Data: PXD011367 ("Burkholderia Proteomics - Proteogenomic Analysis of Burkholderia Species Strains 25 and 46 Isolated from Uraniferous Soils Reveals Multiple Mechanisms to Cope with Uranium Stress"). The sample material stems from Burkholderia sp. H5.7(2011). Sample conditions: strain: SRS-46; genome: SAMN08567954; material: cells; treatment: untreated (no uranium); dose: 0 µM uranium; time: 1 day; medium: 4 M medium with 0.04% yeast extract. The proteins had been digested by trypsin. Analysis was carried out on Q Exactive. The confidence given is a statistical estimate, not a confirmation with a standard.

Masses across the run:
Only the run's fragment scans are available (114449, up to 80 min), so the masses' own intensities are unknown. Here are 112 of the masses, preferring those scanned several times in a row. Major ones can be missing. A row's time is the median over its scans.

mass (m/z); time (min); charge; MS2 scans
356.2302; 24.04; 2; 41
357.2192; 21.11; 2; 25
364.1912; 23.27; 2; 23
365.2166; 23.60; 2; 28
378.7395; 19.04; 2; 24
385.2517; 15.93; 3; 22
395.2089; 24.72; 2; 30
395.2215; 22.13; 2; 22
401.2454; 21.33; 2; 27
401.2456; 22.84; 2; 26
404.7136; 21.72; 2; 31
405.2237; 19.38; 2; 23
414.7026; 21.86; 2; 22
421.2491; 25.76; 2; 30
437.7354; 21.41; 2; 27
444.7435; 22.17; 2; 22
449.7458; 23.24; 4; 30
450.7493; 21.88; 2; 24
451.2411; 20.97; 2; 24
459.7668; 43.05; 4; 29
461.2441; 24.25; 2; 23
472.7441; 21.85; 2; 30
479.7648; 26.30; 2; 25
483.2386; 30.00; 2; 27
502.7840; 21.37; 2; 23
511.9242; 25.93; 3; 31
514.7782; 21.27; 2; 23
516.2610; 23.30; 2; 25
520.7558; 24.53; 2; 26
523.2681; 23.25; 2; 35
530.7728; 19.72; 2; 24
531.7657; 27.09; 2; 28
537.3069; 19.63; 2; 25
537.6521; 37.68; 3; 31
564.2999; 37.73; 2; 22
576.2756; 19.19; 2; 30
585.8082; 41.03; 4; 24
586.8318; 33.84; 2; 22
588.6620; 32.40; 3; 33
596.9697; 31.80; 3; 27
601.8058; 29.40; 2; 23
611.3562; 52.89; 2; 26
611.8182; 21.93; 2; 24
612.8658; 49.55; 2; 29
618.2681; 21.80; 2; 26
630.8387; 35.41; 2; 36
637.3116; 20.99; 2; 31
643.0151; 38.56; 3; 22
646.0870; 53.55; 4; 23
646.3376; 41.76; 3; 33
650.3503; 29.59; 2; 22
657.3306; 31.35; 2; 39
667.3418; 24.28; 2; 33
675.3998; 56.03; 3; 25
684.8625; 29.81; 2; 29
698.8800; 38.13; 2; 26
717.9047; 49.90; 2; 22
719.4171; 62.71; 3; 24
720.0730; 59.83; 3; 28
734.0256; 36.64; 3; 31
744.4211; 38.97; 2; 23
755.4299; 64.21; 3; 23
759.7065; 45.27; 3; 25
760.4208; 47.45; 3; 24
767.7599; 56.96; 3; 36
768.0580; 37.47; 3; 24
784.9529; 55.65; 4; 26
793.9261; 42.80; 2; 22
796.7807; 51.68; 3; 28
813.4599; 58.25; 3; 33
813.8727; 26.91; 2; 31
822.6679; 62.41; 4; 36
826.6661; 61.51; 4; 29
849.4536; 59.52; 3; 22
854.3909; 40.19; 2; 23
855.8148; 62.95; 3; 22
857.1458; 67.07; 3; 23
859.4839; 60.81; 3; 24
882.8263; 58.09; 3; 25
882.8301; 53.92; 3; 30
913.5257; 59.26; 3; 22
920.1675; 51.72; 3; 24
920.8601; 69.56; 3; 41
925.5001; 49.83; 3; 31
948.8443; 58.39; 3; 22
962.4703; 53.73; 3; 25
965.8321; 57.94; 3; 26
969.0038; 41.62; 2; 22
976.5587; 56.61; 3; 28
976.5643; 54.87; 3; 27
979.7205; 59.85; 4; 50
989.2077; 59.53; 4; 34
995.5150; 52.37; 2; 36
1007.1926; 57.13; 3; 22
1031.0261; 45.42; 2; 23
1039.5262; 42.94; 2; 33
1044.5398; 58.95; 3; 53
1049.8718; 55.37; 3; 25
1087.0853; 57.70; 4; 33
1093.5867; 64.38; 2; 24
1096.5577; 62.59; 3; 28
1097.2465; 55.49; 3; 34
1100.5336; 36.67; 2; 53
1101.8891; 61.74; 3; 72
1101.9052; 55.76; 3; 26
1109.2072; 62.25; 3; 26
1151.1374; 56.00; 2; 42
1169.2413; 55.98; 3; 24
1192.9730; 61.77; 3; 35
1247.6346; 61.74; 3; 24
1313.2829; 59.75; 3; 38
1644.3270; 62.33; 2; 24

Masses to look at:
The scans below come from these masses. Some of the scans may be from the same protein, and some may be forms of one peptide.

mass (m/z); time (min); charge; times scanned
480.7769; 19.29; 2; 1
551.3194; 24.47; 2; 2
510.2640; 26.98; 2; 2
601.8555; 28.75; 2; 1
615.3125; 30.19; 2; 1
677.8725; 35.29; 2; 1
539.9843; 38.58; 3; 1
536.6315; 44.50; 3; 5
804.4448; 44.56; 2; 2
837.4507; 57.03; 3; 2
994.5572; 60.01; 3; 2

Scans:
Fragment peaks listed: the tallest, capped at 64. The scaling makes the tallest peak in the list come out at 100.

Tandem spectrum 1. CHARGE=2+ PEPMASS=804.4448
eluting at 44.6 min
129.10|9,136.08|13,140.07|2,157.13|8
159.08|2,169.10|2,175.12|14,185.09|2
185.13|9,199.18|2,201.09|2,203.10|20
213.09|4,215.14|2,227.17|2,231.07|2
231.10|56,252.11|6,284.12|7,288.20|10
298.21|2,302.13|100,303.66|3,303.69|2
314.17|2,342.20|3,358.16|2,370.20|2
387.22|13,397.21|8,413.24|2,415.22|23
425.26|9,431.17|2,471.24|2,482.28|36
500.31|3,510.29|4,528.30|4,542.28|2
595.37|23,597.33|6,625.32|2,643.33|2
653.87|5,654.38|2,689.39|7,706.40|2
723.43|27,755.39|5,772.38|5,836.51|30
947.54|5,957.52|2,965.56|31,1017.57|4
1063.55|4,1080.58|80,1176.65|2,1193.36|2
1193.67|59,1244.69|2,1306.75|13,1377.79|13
Fragment annotation: 157.13 [internal-AL-CO], 175.12 [y1], 185.13 [internal-AL], 199.18 [internal-LL-CO], 201.09 [internal-EA], 203.10 [a2], 213.09 [b2-H2O], 227.17 [internal-LL], 231.10 [b2], 284.12 [b3-H2O], 288.20 [y2], 298.21 [internal-ALL], 302.13 [b3], 314.17 [internal-EAL], 342.20 [internal-LLD], 358.16 [internal-LDE], 387.22 [a4], 397.21 [b4-H2O], 413.24 [internal-ALLD], 415.22 [b4], 425.26 [y3], 471.24 [internal-LLDE], 482.28 [y4], 500.31 [a5], 510.29 [b5-H2O], 528.30 [b5], 595.37 [y5], 597.33 [y10^2], 625.32 [b6-H2O], 643.33 [b6], 653.87 [y11^2], 689.39 [y12^2], 706.40 [y6-NH3], 723.43 [y6], 772.38 [b7], 836.51 [y7], 947.54 [y8-H2O], 965.56 [y8], 1063.55 [y9-NH3], 1080.58 [y9], 1176.65 [y10-NH3], 1193.67 [y10], 1306.75 [y11], 1377.79 [y12]
Best match: TEALLDELQIGHLR [99%]
Source protein: ABC transporter ATP-binding protein (lptB, A0A105LSD0, Burkholderia ubonensis)

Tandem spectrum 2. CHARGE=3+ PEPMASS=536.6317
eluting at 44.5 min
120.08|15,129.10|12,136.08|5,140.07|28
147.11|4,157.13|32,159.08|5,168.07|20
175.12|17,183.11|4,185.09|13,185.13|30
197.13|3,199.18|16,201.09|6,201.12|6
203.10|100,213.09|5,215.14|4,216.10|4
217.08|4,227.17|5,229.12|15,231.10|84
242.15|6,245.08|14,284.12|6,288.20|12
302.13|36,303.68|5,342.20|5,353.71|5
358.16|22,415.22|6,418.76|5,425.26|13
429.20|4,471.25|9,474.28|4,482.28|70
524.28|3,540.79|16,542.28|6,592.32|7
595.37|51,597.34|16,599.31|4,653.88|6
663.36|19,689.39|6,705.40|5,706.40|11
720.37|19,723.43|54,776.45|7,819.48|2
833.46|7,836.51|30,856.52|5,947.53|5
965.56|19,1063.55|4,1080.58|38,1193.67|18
Same neutral mass as scan 1, in a different charge state and at about the same time. Shared peaks include scan 1's y5, y6, y7, y8, y9, y10, y10^2 and y11^2.
Fragment annotation: 157.13 [internal-AL-CO], 175.12 [y1], 185.13 [internal-AL], 199.18 [internal-LL-CO], 201.09 [internal-EA], 201.12 [internal-LD-CO], 203.10 [a2], 213.09 [b2-H2O], 217.08 [internal-DE-CO], 227.17 [internal-LL], 229.12 [internal-LD], 231.10 [b2], 242.15 [internal-LQ], 245.08 [internal-DE], 284.12 [b3-H2O], 288.20 [y2], 302.13 [b3], 342.20 [internal-LLD], 353.71 [y6-NH3^2], 358.16 [internal-LDE], 415.22 [b4], 418.76 [y7^2], 425.26 [y3], 471.25 [internal-LLDE], 474.28 [y8-H2O^2], 482.28 [y4], 540.79 [y9^2], 595.37 [y5], 597.34 [y10^2], 653.88 [y11^2], 706.40 [y6-NH3], 723.43 [y6], 819.48 [y7-NH3], 836.51 [y7], 947.53 [y8-H2O], 965.56 [y8], 1063.55 [y9-NH3], 1080.58 [y9], 1193.67 [y10]
Best match: TEALLDELQIGHLR [99%]
Source protein: ABC transporter ATP-binding protein (lptB, A0A105LSD0, Burkholderia ubonensis)

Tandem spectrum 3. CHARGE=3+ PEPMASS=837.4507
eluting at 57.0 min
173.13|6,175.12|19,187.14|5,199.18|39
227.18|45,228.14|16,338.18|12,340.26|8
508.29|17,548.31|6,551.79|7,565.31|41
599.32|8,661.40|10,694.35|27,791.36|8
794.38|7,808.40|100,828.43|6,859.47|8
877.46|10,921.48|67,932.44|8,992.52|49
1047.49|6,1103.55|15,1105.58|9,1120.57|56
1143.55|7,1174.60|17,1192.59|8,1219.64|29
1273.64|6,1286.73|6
Fragment annotation: 175.12 [y1], 199.18 [a2], 227.18 [b2], 228.14 [internal-VQ], 338.18 [y2], 340.26 [b3], 508.29 [y4], 551.79 [y10-H2O^2], 565.31 [y5], 661.40 [b6], 694.35 [y6], 791.36 [y7-NH3], 808.40 [y7], 859.47 [b8-H2O], 877.46 [b8], 921.48 [y8], 992.52 [y9], 1103.55 [y10-NH3], 1105.58 [b10], 1120.57 [y10], 1174.60 [b11-H2O], 1192.59 [b11], 1219.64 [y11]
Best match: ILLTGYSEIDSVVQAINEGGIYR [99%]
Source protein: Two-component system response regulator (WJ53_31045, A0AB73G4Q8, Burkholderia ubonensis)

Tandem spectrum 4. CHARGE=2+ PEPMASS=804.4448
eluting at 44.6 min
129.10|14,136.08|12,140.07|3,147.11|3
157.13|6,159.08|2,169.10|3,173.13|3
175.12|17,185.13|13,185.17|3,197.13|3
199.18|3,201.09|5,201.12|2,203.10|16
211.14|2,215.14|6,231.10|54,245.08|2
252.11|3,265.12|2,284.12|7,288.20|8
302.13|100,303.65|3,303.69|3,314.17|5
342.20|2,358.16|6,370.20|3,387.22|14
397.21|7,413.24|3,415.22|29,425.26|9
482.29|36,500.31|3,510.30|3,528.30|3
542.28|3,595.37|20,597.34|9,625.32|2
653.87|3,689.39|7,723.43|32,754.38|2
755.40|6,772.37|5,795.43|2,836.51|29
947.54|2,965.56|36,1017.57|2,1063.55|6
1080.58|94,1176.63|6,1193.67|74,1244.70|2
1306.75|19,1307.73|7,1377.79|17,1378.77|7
Same precursor as scan 1 and at about the same time. The peaks in common include that scan's y8, y9, y10, y10^2, y11, y11^2, y12 and y12^2.
Fragment annotation: 157.13 [internal-AL-CO], 175.12 [y1], 185.13 [internal-AL], 201.09 [internal-EA], 203.10 [a2], 231.10 [b2], 245.08 [internal-DE], 284.12 [b3-H2O], 288.20 [y2], 302.13 [b3], 314.17 [internal-EAL], 342.20 [internal-LLD], 358.16 [internal-LDE], 387.22 [a4], 397.21 [b4-H2O], 413.24 [internal-ALLD], 415.22 [b4], 425.26 [y3], 482.29 [y4], 500.31 [a5], 510.30 [b5-H2O], 528.30 [b5], 595.37 [y5], 597.34 [y10^2], 625.32 [b6-H2O], 653.87 [y11^2], 689.39 [y12^2], 723.43 [y6], 772.37 [b7], 795.43 [prec-H2O^2], 836.51 [y7], 947.54 [y8-H2O], 965.56 [y8], 1063.55 [y9-NH3], 1080.58 [y9], 1193.67 [y10], 1306.75 [y11], 1377.79 [y12]
Best match: TEALLDELQIGHLR [99%]
Source protein: ABC transporter ATP-binding protein (lptB, A0A105LSD0, Burkholderia ubonensis)

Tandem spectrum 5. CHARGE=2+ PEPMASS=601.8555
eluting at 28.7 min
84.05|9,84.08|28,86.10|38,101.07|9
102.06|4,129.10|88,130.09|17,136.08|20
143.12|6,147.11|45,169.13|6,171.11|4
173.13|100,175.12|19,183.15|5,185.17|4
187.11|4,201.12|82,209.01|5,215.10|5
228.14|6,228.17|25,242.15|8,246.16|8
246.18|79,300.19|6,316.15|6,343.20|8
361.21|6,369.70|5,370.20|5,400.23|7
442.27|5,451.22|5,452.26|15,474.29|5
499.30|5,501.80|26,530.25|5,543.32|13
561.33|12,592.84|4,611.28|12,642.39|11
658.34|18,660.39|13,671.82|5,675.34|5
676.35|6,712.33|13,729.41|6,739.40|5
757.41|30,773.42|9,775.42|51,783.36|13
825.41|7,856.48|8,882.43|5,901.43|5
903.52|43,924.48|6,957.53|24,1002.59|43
Fragment annotation: 84.08 [immonium K-NH3], 86.10 [immonium L/I], 129.10 [y1-H2O], 130.09 [y1-NH3], 147.11 [y1], 173.13 [a2], 187.11 [internal-VS], 201.12 [b2], 215.10 [internal-DV], 228.17 [y2-H2O], 246.18 [y2], 300.19 [b3], 316.15 [internal-SLD], 343.20 [y3-H2O], 361.21 [y3], 442.27 [internal-VVKD], 452.26 [y8^2], 474.29 [y4], 501.80 [y9^2], 543.32 [b5], 561.33 [y5], 642.39 [b6], 660.39 [y6], 729.41 [b7], 757.41 [y7-H2O], 775.42 [y7], 903.52 [y8], 957.53 [b9], 1002.59 [y9]
Best match: TVVKDVSLDVK [99%]
Source protein: ABC transporter ATP-binding protein (lptB, A0A105LSD0, Burkholderia ubonensis)

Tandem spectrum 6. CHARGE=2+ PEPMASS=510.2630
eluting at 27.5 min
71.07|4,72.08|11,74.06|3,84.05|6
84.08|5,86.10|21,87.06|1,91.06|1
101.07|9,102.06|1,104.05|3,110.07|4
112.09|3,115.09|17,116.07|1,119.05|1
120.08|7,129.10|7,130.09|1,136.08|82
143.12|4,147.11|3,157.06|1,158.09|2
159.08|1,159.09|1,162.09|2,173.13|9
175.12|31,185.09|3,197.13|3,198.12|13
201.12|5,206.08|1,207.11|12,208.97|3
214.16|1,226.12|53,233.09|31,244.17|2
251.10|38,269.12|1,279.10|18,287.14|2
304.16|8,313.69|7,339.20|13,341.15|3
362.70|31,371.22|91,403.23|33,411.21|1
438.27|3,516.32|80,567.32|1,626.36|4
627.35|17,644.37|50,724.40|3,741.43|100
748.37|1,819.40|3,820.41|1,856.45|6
Fragment annotation: 72.08 [immonium V], 84.05 [immonium E-H2O], 86.10 [immonium L/I], 101.07 [immonium Q], 102.06 [immonium E], 112.09 [immonium R-NH3], 136.08 [immonium Y], 158.09 [y1-NH3], 175.12 [y1], 198.12 [internal-PQ-CO], 226.12 [internal-PQ], 251.10 [a2], 279.10 [b2], 287.14 [y2-NH3], 304.16 [y2], 313.69 [y5-H2O^2], 339.20 [internal-PQI], 341.15 [internal-DPQ], 362.70 [y6-NH3^2], 371.22 [y6^2], 403.23 [y3], 438.27 [internal-PQIV], 516.32 [y4], 567.32 [internal-PQIVE], 626.36 [y5-H2O], 627.35 [y5-NH3], 644.37 [y5], 724.40 [y6-NH3], 741.43 [y6], 856.45 [y7]
Best match: YDPQIVER [99%]
Source protein: Two-component system response regulator (WJ53_31045, A0AB73G4Q8, Burkholderia ubonensis)

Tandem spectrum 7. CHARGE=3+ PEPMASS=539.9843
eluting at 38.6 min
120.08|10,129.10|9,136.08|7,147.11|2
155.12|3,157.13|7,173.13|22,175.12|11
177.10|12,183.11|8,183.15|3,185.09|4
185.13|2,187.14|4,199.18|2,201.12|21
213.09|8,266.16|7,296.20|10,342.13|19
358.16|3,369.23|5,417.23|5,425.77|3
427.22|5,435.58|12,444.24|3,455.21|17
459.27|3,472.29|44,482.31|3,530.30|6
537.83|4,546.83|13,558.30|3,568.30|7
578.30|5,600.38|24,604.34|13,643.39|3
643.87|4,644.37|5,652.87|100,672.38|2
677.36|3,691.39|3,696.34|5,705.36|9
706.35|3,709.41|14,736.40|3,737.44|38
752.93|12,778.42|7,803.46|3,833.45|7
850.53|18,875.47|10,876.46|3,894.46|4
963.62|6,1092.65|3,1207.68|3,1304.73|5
Fragment annotation: 173.13 [a2], 175.12 [y1], 183.11 [b2-H2O], 185.09 [internal-PD-CO], 201.12 [b2], 213.09 [internal-PD], 266.16 [internal-HK], 296.20 [b3-H2O], 342.13 [internal-PDE], 358.16 [internal-DEL], 369.23 [y6^2], 425.77 [y7^2], 435.58 [y11^3], 455.21 [internal-LPDE], 472.29 [y4], 482.31 [y8^2], 537.83 [y9-H2O^2], 546.83 [y9^2], 568.30 [internal-PDELL], 600.38 [y5], 604.34 [y10^2], 643.87 [y11-H2O^2], 644.37 [y11-H2O^2 iso1], 652.87 [y11^2], 705.36 [internal-PDELLH], 709.41 [y12^2], 737.44 [y6], 752.93 [y13^2], 850.53 [y7], 963.62 [y8], 1092.65 [y9], 1207.68 [y10], 1304.73 [y11]
Best match: LSLPDELLHKPLSR [99%]
Source protein: Two-component system response regulator (WJ53_31045, A0AB73G4Q8, Burkholderia ubonensis)

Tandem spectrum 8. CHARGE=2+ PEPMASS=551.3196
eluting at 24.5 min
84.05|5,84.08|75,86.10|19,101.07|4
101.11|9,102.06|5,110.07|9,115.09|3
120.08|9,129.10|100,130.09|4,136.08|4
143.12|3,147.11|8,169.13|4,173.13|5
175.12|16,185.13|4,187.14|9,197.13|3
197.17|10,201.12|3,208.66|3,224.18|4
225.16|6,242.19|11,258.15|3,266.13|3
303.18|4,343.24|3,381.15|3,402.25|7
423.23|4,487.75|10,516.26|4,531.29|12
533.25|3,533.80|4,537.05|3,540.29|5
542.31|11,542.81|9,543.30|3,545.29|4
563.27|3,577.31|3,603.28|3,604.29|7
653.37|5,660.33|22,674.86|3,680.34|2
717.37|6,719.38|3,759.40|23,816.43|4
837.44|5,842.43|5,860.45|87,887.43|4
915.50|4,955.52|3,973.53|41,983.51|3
Fragment annotation: 84.05 [immonium E-H2O], 84.08 [immonium K-NH3], 86.10 [immonium L/I], 101.11 [a1], 102.06 [immonium E], 173.13 [internal-TV-CO], 175.12 [y1], 201.12 [internal-TV], 224.18 [b2-H2O], 225.16 [b2-NH3], 242.19 [b2], 343.24 [b3], 402.25 [y3], 531.29 [y4], 542.31 [prec-H2O^2], 542.81 [prec-NH3^2], 660.33 [y5], 759.40 [y6], 860.45 [y7], 955.52 [y8-H2O], 973.53 [y8]
Best match: KLTVEENIR [99%]
Source protein: ABC transporter ATP-binding protein (lptB, A0A105LSD0, Burkholderia ubonensis)

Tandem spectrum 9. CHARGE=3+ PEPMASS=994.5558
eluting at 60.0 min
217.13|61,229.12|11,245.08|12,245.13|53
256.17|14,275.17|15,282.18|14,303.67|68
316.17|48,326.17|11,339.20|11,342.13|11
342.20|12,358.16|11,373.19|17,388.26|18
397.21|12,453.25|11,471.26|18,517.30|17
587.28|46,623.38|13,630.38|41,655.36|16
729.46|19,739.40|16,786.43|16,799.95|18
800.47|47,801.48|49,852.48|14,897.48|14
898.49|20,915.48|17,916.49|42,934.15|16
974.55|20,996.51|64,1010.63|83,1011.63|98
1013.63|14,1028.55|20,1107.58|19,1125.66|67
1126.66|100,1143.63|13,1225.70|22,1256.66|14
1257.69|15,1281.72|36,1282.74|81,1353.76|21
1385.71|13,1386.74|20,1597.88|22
Fragment annotation: 256.17 [b3], 275.17 [y2], 282.18 [internal-PIA], 316.17 [internal-PFA], 326.17 [internal-DPI], 339.20 [b4-H2O], 342.13 [internal-DEP], 342.20 [internal-LLD], 373.19 [internal-PFAG], 388.26 [y3], 453.25 [b5-H2O], 471.26 [b5], 517.30 [y4], 587.28 [internal-PFAGVD], 630.38 [y5], 729.46 [y6], 800.47 [y7], 801.48 [y7 iso1], 897.48 [b9-H2O], 915.48 [b9], 1010.63 [y9], 1011.63 [y9 iso1], 1125.66 [y10], 1281.72 [y12], 1385.71 [b13]
Best match: ALATNPSFILLDEPFAGVDPIAVLEIQK [90%]
Source protein: ABC transporter ATP-binding protein (lptB, A0A105LSD0, Burkholderia ubonensis)

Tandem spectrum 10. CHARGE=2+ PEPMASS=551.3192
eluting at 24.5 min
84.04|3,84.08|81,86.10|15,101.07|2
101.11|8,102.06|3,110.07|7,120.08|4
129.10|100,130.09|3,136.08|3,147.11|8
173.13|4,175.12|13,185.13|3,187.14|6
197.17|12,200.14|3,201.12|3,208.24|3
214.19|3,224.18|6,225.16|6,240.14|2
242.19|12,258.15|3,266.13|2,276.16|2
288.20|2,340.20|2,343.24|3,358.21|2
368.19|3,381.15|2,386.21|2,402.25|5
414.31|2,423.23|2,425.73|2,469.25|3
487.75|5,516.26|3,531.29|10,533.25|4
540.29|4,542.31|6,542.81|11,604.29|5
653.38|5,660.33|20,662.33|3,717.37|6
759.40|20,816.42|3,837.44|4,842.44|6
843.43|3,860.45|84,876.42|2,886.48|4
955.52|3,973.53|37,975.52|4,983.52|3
Same precursor as scan 8 and at about the same time. The peaks in common include that scan's b3, y1, y3, y4, y5, y6, y7 and y8.
Fragment annotation: 84.04 [immonium E-H2O], 84.08 [immonium K-NH3], 86.10 [immonium L/I], 101.11 [a1], 102.06 [immonium E], 173.13 [internal-TV-CO], 175.12 [y1], 201.12 [internal-TV], 214.19 [a2], 224.18 [b2-H2O], 225.16 [b2-NH3], 242.19 [b2], 288.20 [y2], 343.24 [b3], 402.25 [y3], 531.29 [y4], 542.31 [prec-H2O^2], 542.81 [prec-NH3^2], 660.33 [y5], 759.40 [y6], 842.44 [y7-H2O], 843.43 [y7-NH3], 860.45 [y7], 955.52 [y8-H2O], 973.53 [y8]
Best match: KLTVEENIR [99%]
Source protein: ABC transporter ATP-binding protein (lptB, A0A105LSD0, Burkholderia ubonensis)

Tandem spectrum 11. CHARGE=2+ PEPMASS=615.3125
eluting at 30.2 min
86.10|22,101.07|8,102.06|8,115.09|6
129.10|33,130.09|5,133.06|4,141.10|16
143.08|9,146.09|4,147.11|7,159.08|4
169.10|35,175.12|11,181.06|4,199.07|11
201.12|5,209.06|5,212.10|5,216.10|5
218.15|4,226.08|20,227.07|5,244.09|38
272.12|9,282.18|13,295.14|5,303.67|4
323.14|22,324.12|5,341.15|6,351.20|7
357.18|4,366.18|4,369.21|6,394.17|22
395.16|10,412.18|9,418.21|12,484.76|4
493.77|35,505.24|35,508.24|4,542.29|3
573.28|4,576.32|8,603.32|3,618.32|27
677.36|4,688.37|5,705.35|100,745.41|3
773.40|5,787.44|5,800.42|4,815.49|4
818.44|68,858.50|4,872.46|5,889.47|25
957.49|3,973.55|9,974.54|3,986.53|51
Fragment annotation: 86.10 [immonium L/I], 102.06 [a1], 141.10 [internal-PA-CO], 169.10 [internal-PA], 175.12 [y1], 201.12 [internal-LS], 212.10 [internal-NP], 216.10 [a2], 226.08 [b2-H2O], 227.07 [b2-NH3], 244.09 [b2], 282.18 [internal-PAL], 323.14 [b3-H2O], 324.12 [b3-NH3], 341.15 [b3], 369.21 [internal-PALS], 394.17 [b4-H2O], 395.16 [b4-NH3], 412.18 [b4], 418.21 [y4], 484.76 [y10-H2O^2], 493.77 [y10^2], 505.24 [y5], 508.24 [b5-NH3], 618.32 [y6], 705.35 [y7], 800.42 [y8-H2O], 818.44 [y8], 889.47 [y9], 986.53 [y10]
Best match: ENPALSLSGGER [99%]
Source protein: ABC transporter ATP-binding protein (lptB, A0A105LSD0, Burkholderia ubonensis)

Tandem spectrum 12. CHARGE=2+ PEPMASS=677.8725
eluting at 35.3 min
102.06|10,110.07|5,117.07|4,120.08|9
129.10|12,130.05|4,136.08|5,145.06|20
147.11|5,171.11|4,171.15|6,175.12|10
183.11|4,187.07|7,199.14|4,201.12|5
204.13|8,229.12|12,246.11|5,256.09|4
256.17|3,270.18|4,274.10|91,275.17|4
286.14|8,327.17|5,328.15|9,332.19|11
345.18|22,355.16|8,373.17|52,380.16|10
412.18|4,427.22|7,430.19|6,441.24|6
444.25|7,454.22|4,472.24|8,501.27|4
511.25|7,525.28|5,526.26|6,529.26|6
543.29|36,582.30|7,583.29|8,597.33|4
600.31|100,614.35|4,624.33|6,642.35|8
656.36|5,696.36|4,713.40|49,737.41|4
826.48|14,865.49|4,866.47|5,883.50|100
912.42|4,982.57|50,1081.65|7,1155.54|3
Fragment annotation: 102.06 [immonium E], 117.07 [a2], 129.10 [y1-H2O], 145.06 [b2], 147.11 [y1], 171.11 [internal-GL], 171.15 [internal-VV-CO], 187.07 [internal-GE], 199.14 [internal-VV], 201.12 [internal-EV-CO], 204.13 [y2], 229.12 [internal-EV], 246.11 [a3], 256.09 [b3-H2O], 256.17 [internal-VVG], 270.18 [internal-VGL], 274.10 [b3], 275.17 [y3], 286.14 [internal-GEV], 332.19 [y4], 345.18 [a4], 355.16 [b4-H2O], 373.17 [b4], 472.24 [b5], 501.27 [a6], 511.25 [b6-H2O], 526.26 [y6-NH3], 529.26 [b6], 543.29 [y6], 583.29 [y7-NH3], 597.33 [y13-NH3^2], 600.31 [y7], 614.35 [a7], 624.33 [b7-H2O], 642.35 [b7], 696.36 [y8-NH3], 713.40 [y8], 826.48 [y9], 866.47 [y10-NH3], 883.50 [y10], 982.57 [y11]
Best match: SGEVVGLLGPNGAGK [99%]
Source protein: ABC transporter ATP-binding protein (lptB, A0A105LSD0, Burkholderia ubonensis)

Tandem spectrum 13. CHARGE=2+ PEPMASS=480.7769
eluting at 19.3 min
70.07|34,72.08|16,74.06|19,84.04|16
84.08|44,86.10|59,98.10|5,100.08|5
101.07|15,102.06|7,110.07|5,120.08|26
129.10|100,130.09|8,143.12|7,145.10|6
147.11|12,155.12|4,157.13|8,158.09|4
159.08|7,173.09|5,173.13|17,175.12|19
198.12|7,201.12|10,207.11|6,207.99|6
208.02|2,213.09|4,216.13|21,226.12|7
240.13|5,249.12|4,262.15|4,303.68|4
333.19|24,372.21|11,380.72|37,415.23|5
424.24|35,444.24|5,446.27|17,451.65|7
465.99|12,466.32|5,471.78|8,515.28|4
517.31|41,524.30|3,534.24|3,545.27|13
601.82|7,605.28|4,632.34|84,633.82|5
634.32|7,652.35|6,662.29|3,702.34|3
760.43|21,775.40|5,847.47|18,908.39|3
Fragment annotation: 84.08 [immonium K-NH3], 86.10 [immonium L/I], 158.09 [y1-NH3], 159.08 [internal-AS], 173.13 [a2], 175.12 [y1], 198.12 [internal-SK-H2O], 201.12 [b2], 216.13 [internal-SK], 262.15 [y2], 333.19 [y3], 372.21 [y7-NH3^2], 380.72 [y7^2], 415.23 [y8-H2O^2], 424.24 [y8^2], 444.24 [b4], 446.27 [y4], 471.78 [prec-H2O^2], 515.28 [b5], 517.31 [y5], 632.34 [y6], 760.43 [y7], 847.47 [y8]
Best match: LSKDAIASR [99%]
Source protein: ABC transporter ATP-binding protein (lptB, A0A105LSD0, Burkholderia ubonensis)

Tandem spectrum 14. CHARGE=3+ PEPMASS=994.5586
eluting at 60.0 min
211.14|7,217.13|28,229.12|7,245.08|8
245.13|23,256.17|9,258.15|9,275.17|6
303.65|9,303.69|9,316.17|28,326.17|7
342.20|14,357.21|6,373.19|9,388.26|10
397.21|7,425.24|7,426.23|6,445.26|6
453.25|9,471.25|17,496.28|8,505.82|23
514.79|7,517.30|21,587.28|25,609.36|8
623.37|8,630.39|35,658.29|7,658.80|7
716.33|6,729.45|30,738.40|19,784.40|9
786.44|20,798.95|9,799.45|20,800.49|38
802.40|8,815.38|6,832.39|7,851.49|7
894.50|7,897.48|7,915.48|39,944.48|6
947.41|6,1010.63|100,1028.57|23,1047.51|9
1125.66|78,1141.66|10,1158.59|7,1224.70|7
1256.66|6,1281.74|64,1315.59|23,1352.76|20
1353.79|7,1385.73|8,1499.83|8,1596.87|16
Same precursor as scan 9 and at about the same time. Recurring here: scan 9's y3, y4, y5, y6, y7, y9, y10 and y12.
Fragment annotation: 211.14 [internal-PI], 217.13 [internal-PF-CO], 229.12 [internal-LD], 245.08 [internal-DE], 245.13 [internal-PF], 256.17 [b3], 258.15 [y2-NH3], 275.17 [y2], 316.17 [internal-PFA], 326.17 [internal-DPI], 342.20 [internal-LLD], 357.21 [b4], 373.19 [internal-PFAG], 388.26 [y3], 397.21 [internal-DPIA], 425.24 [internal-VDPI], 453.25 [b5-H2O], 471.25 [b5], 505.82 [y9^2], 517.30 [y4], 587.28 [internal-PFAGVD], 623.37 [internal-PIAVLE], 630.39 [y5], 729.45 [y6], 784.40 [b8-H2O], 798.95 [y15^2], 800.49 [y7], 802.40 [b8], 897.48 [b9-H2O], 915.48 [b9], 1010.63 [y9], 1028.57 [b10], 1125.66 [y10], 1141.66 [b11], 1224.70 [y11], 1281.74 [y12], 1352.76 [y13], 1385.73 [b13], 1499.83 [y14], 1596.87 [y15]
Best match: ALATNPSFILLDEPFAGVDPIAVLEIQK [90%]
Source protein: ABC transporter ATP-binding protein (lptB, A0A105LSD0, Burkholderia ubonensis)

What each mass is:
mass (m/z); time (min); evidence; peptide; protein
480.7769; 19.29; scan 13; LSKDAIASR; lptB
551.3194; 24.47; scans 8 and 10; KLTVEENIR; lptB
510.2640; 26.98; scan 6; YDPQIVER; Two-component system response regulator (A0AB73G4Q8)
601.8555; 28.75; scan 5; TVVKDVSLDVK; lptB
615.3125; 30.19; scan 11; ENPALSLSGGER; lptB
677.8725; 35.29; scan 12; SGEVVGLLGPNGAGK; lptB
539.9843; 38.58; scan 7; LSLPDELLHKPLSR; Two-component system response regulator (A0AB73G4Q8)
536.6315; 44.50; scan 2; TEALLDELQIGHLR; lptB
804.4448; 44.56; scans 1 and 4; TEALLDELQIGHLR; lptB
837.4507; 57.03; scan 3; ILLTGYSEIDSVVQAINEGGIYR; Two-component system response regulator (A0AB73G4Q8)
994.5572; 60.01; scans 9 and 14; ALATNPSFILLDEPFAGVDPIAVLEIQK; lptB

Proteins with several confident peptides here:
- Scans 1, 2, 4, 5, 8, 9, 10, 11, 12, 13 and 14: 7 peptides of ABC transporter ATP-binding protein (lptB, A0A105LSD0, Burkholderia ubonensis). These scans cover residues 29-54, 104-112, 126-160 and 168-195 of its 258 residues.
- Scans 3, 6 and 7: 3 peptides of Two-component system response regulator (WJ53_31045, A0AB73G4Q8, Burkholderia ubonensis). These scans cover residues 104-126, 262-275 and 371-378 of its 469 residues.